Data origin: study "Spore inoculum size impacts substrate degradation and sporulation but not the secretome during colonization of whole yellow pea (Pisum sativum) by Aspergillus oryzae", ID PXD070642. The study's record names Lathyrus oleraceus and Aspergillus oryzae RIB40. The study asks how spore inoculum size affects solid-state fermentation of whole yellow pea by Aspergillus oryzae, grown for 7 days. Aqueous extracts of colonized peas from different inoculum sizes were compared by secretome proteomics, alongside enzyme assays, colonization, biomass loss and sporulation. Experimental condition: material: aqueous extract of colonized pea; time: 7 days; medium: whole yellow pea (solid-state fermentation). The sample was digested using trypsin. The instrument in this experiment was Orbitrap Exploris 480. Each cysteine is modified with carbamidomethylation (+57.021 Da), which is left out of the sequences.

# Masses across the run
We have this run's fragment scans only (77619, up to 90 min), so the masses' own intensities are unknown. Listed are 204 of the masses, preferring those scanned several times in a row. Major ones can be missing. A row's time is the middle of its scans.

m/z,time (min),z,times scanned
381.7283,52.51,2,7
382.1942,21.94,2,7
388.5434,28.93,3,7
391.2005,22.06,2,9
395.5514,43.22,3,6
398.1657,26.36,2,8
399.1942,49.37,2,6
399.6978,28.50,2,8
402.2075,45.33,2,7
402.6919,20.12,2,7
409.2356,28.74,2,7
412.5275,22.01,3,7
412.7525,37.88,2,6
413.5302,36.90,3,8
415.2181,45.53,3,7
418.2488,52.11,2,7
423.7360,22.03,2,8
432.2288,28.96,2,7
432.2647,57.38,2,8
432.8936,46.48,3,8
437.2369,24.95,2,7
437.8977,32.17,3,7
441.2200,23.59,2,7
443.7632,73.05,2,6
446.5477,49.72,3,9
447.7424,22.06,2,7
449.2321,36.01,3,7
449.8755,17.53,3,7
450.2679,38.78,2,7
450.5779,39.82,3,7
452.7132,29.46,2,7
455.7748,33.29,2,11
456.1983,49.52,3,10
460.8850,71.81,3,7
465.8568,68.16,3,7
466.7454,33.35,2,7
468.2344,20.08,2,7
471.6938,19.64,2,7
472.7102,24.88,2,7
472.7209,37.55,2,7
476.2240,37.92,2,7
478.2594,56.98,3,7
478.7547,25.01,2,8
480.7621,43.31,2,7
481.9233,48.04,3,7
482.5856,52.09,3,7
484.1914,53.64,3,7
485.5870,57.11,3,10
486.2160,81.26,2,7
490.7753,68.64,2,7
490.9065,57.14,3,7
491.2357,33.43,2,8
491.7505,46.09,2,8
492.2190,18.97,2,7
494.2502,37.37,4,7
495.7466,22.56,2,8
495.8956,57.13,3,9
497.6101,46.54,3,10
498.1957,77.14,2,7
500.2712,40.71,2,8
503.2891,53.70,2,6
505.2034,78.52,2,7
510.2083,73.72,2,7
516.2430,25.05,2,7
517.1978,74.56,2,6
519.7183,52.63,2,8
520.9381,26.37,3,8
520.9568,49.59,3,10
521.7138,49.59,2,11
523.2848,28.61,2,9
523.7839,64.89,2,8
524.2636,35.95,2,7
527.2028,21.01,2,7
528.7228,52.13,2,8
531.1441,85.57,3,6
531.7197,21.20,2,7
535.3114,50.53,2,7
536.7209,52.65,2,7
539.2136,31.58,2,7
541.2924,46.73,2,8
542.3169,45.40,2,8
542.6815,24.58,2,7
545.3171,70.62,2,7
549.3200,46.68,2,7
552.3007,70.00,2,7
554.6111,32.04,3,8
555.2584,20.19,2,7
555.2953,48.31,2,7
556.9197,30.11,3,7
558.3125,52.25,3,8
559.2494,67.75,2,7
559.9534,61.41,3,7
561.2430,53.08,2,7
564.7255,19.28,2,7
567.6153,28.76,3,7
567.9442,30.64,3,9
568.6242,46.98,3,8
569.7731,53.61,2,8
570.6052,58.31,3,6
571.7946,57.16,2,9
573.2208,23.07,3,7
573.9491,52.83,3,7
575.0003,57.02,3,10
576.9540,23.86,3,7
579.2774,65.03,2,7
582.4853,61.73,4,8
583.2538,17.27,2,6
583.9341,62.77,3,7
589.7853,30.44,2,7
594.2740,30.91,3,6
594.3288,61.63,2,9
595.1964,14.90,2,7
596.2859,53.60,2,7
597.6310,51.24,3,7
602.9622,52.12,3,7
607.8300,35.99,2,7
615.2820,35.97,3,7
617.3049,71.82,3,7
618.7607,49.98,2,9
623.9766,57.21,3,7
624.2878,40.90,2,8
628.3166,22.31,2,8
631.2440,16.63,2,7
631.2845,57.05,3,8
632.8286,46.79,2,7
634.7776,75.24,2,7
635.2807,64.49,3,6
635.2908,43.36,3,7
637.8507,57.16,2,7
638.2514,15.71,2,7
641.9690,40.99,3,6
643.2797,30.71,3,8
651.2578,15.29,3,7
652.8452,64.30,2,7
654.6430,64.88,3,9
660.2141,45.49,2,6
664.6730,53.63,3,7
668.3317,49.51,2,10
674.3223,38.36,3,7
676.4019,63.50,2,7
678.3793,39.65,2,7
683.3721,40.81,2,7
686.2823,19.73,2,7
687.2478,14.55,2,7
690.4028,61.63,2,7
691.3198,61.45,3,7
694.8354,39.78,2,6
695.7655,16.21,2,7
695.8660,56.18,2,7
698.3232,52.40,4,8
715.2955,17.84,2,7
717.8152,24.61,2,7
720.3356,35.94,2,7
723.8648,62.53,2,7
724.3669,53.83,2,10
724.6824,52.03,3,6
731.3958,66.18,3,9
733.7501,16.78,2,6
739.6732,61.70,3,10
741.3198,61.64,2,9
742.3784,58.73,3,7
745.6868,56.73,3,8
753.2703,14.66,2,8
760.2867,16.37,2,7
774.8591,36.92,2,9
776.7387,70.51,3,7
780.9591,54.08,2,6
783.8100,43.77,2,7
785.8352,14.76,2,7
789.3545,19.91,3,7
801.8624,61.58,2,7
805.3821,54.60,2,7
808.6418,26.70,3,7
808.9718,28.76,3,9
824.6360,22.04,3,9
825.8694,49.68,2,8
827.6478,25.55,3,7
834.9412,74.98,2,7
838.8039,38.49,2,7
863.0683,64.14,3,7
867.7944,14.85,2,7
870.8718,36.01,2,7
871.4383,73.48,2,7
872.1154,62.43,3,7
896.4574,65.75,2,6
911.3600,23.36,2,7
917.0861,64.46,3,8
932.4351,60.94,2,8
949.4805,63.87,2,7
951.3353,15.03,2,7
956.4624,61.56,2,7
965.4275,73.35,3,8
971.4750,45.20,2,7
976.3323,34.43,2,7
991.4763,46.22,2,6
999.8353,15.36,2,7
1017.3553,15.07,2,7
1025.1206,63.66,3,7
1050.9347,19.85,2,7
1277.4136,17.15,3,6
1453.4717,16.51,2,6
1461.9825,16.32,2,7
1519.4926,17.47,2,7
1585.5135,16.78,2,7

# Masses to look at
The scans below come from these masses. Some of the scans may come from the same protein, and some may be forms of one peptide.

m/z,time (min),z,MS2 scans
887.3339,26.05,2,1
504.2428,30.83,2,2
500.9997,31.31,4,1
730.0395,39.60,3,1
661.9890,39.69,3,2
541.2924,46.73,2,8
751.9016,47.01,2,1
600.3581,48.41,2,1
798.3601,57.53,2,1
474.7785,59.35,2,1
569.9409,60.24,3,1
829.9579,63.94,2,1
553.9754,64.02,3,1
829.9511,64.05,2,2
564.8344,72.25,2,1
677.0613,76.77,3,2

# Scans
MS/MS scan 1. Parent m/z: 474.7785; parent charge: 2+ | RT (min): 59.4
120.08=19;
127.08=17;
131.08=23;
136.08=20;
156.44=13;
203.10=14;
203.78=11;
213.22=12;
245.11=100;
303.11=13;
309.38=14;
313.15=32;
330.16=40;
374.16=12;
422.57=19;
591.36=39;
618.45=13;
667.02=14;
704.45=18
Ions assigned:
mz,ion
245.11,y2 +PE
591.36,b6
704.45,b7 +I
Sequence: LGLLHGIPE (40%); else another sequence or form (60%)
From: DNA, SC113 (AO090113000146, Q2U5H0), if the peptide is right

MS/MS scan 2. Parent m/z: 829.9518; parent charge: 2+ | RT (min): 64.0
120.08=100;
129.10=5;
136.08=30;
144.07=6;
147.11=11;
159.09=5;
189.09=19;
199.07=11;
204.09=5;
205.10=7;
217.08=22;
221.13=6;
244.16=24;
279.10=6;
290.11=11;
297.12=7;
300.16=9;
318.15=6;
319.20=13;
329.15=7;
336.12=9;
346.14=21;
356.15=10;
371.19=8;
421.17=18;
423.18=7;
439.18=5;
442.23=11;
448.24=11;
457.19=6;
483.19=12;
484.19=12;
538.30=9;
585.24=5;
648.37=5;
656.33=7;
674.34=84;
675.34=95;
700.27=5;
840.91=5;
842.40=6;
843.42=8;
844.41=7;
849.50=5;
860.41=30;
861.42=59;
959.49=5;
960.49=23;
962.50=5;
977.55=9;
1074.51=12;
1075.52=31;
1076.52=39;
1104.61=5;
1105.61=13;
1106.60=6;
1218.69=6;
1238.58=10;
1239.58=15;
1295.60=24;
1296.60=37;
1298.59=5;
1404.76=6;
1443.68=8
Ions assigned:
mz,ion
147.11,y1 +K
244.16,y2 +P
648.37,y5 +YLQ
1104.61,y9
371.19,b4
442.23,b5 +A
129.10,y1-H2O
136.08,immonium Y
Sequence: AALDALQQSIYLQPK (90%)
From: DNA, SC113 (AO090113000146, Q2U5H0)
Further peaks fit a co-eluting peptide: DTFGYDVWPEETAK, 2+, precursor 829.37. Ions: b2 217.08, y3 319.20, b4 421.17, y4 448.24, y6 674.34, y7 860.41, y9 1074.51

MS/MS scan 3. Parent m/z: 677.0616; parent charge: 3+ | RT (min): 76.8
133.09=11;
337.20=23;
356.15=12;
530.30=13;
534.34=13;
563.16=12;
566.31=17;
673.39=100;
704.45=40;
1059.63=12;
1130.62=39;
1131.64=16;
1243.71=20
Ions assigned:
mz,ion
673.39,y7
337.20,y7^2
534.34,b5
704.45,b7 +GI
530.30,b10^2 +PEE
1130.62,b11 +A
1243.71,b12 +L
356.15,int(PEE)
Sequence: LGLLHGIPEEALLPASLASK (90%)
From: DNA, SC113 (AO090113000146, Q2U5H0)

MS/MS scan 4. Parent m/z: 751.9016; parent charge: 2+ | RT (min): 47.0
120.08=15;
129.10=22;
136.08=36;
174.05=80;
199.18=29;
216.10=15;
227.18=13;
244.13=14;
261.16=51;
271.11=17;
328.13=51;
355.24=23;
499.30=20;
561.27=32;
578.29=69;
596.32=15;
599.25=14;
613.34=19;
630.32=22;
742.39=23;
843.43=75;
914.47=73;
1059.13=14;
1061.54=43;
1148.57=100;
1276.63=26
Ions assigned:
mz,ion
499.30,y4
613.34,y5 +N
742.39,y6 +E
843.43,y7 +T
914.47,y8 +A
1061.54,y9 +F
1148.57,y10 +S
1276.63,y11 +Q
227.18,b2 +LL
355.24,b3 +Q
596.32,y5-NH3
199.18,a2
216.10,int(QS)
120.08,immonium F
Sequence: LLQSFATENPQVR (99%)
From: DNA, SC111 (AO090701000526, Q2U890)

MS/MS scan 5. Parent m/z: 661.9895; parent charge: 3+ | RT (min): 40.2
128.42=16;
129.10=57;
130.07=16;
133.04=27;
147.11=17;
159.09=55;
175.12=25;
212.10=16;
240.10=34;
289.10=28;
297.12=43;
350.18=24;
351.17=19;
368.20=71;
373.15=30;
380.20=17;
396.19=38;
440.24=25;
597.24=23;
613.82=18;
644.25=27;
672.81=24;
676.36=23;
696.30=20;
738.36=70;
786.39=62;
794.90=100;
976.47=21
Ions assigned:
mz,ion
175.12,y1 +R
440.24,y3 +HQ
676.36,y5 +HV
738.36,y11^2
794.90,y12^2 +L
240.10,b2 +(pyro)-QQ
297.12,b3 +G
396.19,b4 +V
672.81,y10-NH3^2
786.39,y12-NH3^2
212.10,a2
368.20,a4
159.09,immonium W
Sequence: (pyro)-QQGVLNQEQWNHVHQR (99%)
From: DNA, SC113 (AO090113000146, Q2U5H0)

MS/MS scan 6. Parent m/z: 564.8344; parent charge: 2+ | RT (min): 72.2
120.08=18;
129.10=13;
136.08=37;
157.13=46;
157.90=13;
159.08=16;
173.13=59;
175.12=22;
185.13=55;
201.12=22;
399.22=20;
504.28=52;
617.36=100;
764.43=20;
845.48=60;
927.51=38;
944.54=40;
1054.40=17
Ions assigned:
mz,ion
175.12,y1 +R
504.28,y4 +EIS
617.36,y5 +L
845.48,y7 +DI
944.54,y8 +V
185.13,b2 +AL
399.22,b4 +VD
927.51,y8-NH3
157.13,a2
173.13,int(IS-CO)
201.12,int(IS)
Sequence: ALVDILEISR (99%)
From: DNA, SC113 (AO090113000146, Q2U5H0)

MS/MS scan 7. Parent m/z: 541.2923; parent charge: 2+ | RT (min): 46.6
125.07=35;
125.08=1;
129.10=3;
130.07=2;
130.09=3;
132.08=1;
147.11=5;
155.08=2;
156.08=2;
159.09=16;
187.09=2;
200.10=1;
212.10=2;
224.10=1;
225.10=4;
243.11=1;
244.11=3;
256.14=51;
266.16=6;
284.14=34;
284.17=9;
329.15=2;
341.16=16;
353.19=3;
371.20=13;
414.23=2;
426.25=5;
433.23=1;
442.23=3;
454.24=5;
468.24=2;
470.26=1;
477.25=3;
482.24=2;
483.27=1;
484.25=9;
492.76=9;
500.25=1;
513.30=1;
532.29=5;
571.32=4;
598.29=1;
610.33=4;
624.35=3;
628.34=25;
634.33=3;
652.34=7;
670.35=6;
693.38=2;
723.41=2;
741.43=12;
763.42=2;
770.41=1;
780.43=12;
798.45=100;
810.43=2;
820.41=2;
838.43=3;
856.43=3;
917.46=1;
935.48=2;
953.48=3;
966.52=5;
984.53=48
Ions assigned:
mz,ion
147.11,y1 +K
284.17,y2 +H
741.43,y6
244.11,b2 +GW
341.16,b3 +P
598.29,b5 +EK
935.48,b8 +VTH
468.24,b8^2
129.10,y1-H2O
130.09,y1-NH3
266.16,y2-H2O
723.41,y6-H2O
917.46,b8-H2O
532.29,precursor-H2O^2
159.09,immonium W
Sequence: GWPEKVTHK (55%); else another sequence or form (45%)
From: protein-disulfide reductase (KIW84_043674, A0A9D4XFU5, Pisum sativum), if the peptide is right

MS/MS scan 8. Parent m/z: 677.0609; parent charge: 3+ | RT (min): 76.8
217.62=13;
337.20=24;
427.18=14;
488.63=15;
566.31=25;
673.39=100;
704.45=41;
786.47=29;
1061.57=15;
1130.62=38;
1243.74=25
Same precursor as scan 3 and at about the same time. The peaks in common include that scan's b7, b11, y7 and y7^2.
Ions assigned:
mz,ion
673.39,y7
337.20,y7^2
786.47,y8 +L
704.45,b7
1130.62,b11
427.18,int(PEEA)
Sequence: LGLLHGIPEEALLPASLASK (60%); else another sequence or form (40%)
From: DNA, SC113 (AO090113000146, Q2U5H0), if the peptide is right

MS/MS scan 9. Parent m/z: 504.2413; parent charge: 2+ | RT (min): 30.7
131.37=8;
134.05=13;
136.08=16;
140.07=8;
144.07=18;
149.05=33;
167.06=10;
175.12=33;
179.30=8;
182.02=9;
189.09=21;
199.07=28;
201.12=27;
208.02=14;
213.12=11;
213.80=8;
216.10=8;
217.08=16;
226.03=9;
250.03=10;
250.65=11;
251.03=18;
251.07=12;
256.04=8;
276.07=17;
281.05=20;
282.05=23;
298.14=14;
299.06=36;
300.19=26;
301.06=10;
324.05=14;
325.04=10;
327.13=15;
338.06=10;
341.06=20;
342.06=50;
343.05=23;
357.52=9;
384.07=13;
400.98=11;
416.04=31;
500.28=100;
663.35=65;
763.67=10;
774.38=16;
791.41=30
Ions assigned:
mz,ion
175.12,y1 +R
500.28,y4 +PLD
250.65,y4^2
663.35,y5 +Y
791.41,y6 +Q
217.08,b2 +DT
774.38,y6-NH3
199.07,b2-H2O
327.13,b3-H2O
189.09,a2
136.08,immonium Y
Sequence: DTQYPLDR (80%); else another sequence or form (20%)
From: DNA, SC113 (AO090113000146, Q2U5H0), if the peptide is right

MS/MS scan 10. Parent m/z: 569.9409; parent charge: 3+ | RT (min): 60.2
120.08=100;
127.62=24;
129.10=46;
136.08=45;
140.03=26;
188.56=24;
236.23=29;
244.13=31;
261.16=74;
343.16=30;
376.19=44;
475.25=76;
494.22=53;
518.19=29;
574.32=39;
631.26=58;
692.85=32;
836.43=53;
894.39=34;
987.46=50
Ions assigned:
mz,ion
261.16,y2 +NK
376.19,y3 +D
475.25,y4 +V
574.32,y5 +V
836.43,y7 +DF
518.19,b4
631.26,b5 +L
987.46,b8 +LQD
494.22,b8^2
129.10,y1-H2O
244.13,y2-NH3
120.08,immonium F
136.08,immonium Y
Sequence: CYGHLLQDFVVDNK (99%)
From: DNA, SC113 (AO090113000146, Q2U5H0)

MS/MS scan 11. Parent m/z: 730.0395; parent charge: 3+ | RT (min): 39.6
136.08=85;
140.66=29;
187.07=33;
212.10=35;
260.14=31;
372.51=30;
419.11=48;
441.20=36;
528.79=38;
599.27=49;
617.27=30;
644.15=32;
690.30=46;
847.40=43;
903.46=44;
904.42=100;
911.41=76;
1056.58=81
Ions assigned:
mz,ion
1056.58,y11
528.79,y11^2
847.40,b8
904.42,b9 +G
212.10,b4-H2O^2
136.08,immonium Y
Sequence: TTHTATYAGINPTQPGLSTAGK as its M+1 isotope (60%); else another sequence or form (40%)
From: DNA, SC111 (AO090701000526, Q2U890), if the peptide is right

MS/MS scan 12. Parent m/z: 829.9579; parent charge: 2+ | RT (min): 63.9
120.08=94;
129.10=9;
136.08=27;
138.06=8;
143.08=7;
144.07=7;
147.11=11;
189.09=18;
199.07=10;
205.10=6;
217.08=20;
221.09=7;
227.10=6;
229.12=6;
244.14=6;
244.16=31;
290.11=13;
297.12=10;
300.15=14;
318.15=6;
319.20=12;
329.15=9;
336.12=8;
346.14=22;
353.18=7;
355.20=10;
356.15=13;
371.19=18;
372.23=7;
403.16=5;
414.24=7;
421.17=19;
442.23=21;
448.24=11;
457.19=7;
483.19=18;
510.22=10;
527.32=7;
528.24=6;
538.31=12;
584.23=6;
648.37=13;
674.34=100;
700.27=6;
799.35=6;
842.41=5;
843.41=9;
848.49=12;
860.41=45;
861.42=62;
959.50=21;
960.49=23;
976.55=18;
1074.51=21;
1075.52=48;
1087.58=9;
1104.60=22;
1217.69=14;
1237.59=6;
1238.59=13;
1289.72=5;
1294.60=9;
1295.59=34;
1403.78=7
The same precursor as scan 2 and at about the same time. Recurring here: that scan's b4, b5, y1, y2, y5 and y9.
Ions assigned:
mz,ion
147.11,y1 +K
244.16,y2 +P
372.23,y3 +Q
648.37,y5 +YL
848.49,y7 +SI
976.55,y8 +Q
1104.60,y9 +Q
1217.69,y10 +L
143.08,b2 +AA
371.19,b4 +LD
442.23,b5 +A
129.10,y1-H2O
355.20,y3-NH3
1087.58,y9-NH3
353.18,b4-H2O
414.24,a5
300.15,int(ALD)
136.08,immonium Y
Sequence: AALDALQQSIYLQPK (99%)
From: DNA, SC113 (AO090113000146, Q2U5H0)
Further peaks fit a co-eluting peptide: DTFGYDVWPEETAK, 2+, precursor 829.37. Ions: b2 217.08, y3 319.20, y4 448.24, b5 584.23, y6 674.34, y9 1074.51, y11 1294.60

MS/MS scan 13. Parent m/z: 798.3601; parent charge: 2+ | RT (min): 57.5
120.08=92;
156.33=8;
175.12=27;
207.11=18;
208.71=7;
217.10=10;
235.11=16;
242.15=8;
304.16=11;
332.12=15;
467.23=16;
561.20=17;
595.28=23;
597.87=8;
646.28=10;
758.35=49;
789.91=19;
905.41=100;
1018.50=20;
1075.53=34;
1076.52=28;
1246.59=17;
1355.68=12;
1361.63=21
Ions assigned:
mz,ion
175.12,y1 +R
304.16,y2 +E
467.23,y3 +Y
595.28,y4 +Q
758.35,y5 +Y
905.41,y6 +F
1018.50,y7 +L
1075.53,y8 +G
1246.59,y10 +GN
1361.63,y11 +D
235.11,b2 +FS
217.10,b2-H2O
332.12,b3-H2O
561.20,b6-NH3
207.11,a2
120.08,immonium F
Sequence: FSDGNGLFYQYER (99%)
From: DNA, SC113 (AO090113000146, Q2U5H0)

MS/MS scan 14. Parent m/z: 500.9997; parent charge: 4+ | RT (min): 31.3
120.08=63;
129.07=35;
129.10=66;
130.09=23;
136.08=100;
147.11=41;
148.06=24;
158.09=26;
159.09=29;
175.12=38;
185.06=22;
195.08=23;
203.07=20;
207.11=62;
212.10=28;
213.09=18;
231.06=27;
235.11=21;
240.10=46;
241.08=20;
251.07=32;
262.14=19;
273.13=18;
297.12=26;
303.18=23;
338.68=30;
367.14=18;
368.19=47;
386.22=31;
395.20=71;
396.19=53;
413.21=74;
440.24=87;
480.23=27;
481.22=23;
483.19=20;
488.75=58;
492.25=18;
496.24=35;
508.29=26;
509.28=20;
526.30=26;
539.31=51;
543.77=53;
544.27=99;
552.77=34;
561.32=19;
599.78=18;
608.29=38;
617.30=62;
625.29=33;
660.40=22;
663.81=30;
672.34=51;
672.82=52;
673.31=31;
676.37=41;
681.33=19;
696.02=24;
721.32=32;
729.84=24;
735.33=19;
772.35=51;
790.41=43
Compared with scan 5, the neutral mass is about 17.02 Da heavier. The peaks in common include scan 5's y1, y3 and y5. Shifted by that mass: scan 5's b4 to 413.21.
Ions assigned:
mz,ion
175.12,y1 +R
303.18,y2 +Q
440.24,y3 +H
539.31,y4 +V
676.37,y5 +H
338.68,y5^2
790.41,y6 +N
488.75,y7^2 +W
552.77,y8^2 +Q
617.30,y9^2 +E
681.33,y10^2 +Q
413.21,b4
526.30,b5 +L
158.09,y1-NH3
480.23,y7-NH3^2
544.27,y8-NH3^2
608.29,y9-H2O^2
672.82,y10-NH3^2
729.84,y11-NH3^2
240.10,b2-NH3
297.12,b3-NH3
395.20,b4-H2O
396.19,b4-NH3
508.29,b5-H2O
509.28,b5-NH3
159.09,immonium W
Sequence: QQGVLNQEQWNHVHQR (99%)
From: DNA, SC113 (AO090113000146, Q2U5H0)

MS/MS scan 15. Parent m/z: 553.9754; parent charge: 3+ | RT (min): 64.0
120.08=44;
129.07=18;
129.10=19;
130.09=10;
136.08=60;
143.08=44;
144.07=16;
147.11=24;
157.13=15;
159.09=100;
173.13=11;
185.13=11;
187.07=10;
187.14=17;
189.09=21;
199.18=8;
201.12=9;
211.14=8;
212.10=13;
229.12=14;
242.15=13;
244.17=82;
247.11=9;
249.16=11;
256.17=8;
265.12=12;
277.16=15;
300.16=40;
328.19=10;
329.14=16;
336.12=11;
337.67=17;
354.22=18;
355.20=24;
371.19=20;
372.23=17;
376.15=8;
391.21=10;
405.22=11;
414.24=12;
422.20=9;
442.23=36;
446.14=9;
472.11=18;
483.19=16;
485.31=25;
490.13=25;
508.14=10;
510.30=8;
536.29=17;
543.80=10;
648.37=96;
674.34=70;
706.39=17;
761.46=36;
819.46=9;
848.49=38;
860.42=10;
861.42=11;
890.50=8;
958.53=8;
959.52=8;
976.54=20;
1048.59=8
Ions assigned:
mz,ion
147.11,y1 +K
244.17,y2 +P
372.23,y3 +Q
485.31,y4 +L
648.37,y5 +Y
761.46,y6 +I
848.49,y7 +S
976.54,y8 +Q
143.08,b2 +AA
256.17,b3 +L
371.19,b4 +D
442.23,b5 +A
129.10,y1-H2O
130.09,y1-NH3
354.22,y3-H2O
355.20,y3-NH3
958.53,y8-H2O
959.52,y8-NH3
543.80,y9-H2O^2
414.24,a5
157.13,int(AL-CO)
173.13,int(SI-CO)
185.13,int(AL)
187.07,int(DA)
201.12,int(SI)
229.12,int(LD)
242.15,int(LQ)
249.16,int(IY-CO)
277.16,int(IY)
300.16,int(ALD)
405.22,int(YLQ)
136.08,immonium Y
Sequence: AALDALQQSIYLQPK as its M+1 isotope (99%)
From: DNA, SC113 (AO090113000146, Q2U5H0)

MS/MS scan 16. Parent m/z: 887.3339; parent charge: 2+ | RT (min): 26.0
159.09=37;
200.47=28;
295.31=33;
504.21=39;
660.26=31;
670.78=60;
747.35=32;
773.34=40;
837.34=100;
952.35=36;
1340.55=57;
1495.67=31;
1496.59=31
Ions assigned:
mz,ion
837.34,y7
952.35,y8 +D
1340.55,y12
670.78,y12^2
773.34,y7-CH4SO
Sequence: ADSCPAGYDPCSNM(ox)GR (60%); else another sequence or form (40%)
From: DNA, SC009 (AO090009000445, Q2UU60), if the peptide is right

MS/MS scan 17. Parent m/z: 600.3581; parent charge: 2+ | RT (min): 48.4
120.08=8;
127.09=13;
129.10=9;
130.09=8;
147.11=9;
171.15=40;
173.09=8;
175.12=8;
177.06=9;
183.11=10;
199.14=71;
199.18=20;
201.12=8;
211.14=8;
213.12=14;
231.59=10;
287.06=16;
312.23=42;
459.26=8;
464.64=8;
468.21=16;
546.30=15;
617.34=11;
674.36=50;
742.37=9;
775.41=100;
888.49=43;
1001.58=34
Ions assigned:
mz,ion
175.12,y1 +R
459.26,y5
546.30,y6 +S
617.34,y7 +A
674.36,y8 +G
775.41,y9 +T
888.49,y10 +I
1001.58,y11 +L
199.14,b2 +VV
312.23,b3 +L
171.15,a2
Sequence: VVLITGASGGIGR (99%)
From: DNA, SC111 (AO090701000526, Q2U890)

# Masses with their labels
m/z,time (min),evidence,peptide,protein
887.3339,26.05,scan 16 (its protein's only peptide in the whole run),ADSCPAGYDPCSNM(ox)GR (uncertain),"DNA, SC009 (Q2UU60), if the peptide is right (rests on one peptide)"
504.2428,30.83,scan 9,DTQYPLDR (uncertain),"DNA, SC113 (Q2U5H0), if the peptide is right"
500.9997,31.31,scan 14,QQGVLNQEQWNHVHQR,"DNA, SC113 (Q2U5H0)"
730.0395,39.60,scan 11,TTHTATYAGINPTQPGLSTAGK as its M+1 isotope (uncertain),"DNA, SC111 (Q2U890), if the peptide is right"
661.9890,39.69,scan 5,(pyro)-QQGVLNQEQWNHVHQR,"DNA, SC113 (Q2U5H0)"
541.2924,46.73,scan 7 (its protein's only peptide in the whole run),GWPEKVTHK (uncertain),"protein-disulfide reductase (A0A9D4XFU5), if the peptide is right (rests on one peptide)"
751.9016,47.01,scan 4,LLQSFATENPQVR,"DNA, SC111 (Q2U890)"
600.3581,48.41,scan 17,VVLITGASGGIGR,"DNA, SC111 (Q2U890)"
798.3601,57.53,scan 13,FSDGNGLFYQYER,"DNA, SC113 (Q2U5H0)"
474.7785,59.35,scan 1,LGLLHGIPE (only a guess),"DNA, SC113 (Q2U5H0), if the peptide is right"
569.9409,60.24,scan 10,CYGHLLQDFVVDNK,"DNA, SC113 (Q2U5H0)"
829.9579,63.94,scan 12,AALDALQQSIYLQPK,"DNA, SC113 (Q2U5H0)"
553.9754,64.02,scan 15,AALDALQQSIYLQPK as its M+1 isotope,"DNA, SC113 (Q2U5H0)"
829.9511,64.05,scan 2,AALDALQQSIYLQPK,"DNA, SC113 (Q2U5H0)"
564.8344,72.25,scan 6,ALVDILEISR,"DNA, SC113 (Q2U5H0)"
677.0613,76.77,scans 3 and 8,LGLLHGIPEEALLPASLASK,"DNA, SC113 (Q2U5H0)"

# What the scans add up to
- Scans 2, 3, 5, 6, 10, 12, 13, 14 and 15: 6 peptides of DNA, SC113 (AO090113000146, Q2U5H0). These scans cover residues 126-138, 146-160, 259-284 and 335-368 of its 419 residues. Scans 1, 8 and 9 may belong here too.
- Scans 4 and 17: 2 peptides of DNA, SC111 (AO090701000526, Q2U890). These scans cover residues 32-44 and 199-211 of its 291 residues. Scan 11 may belong here too.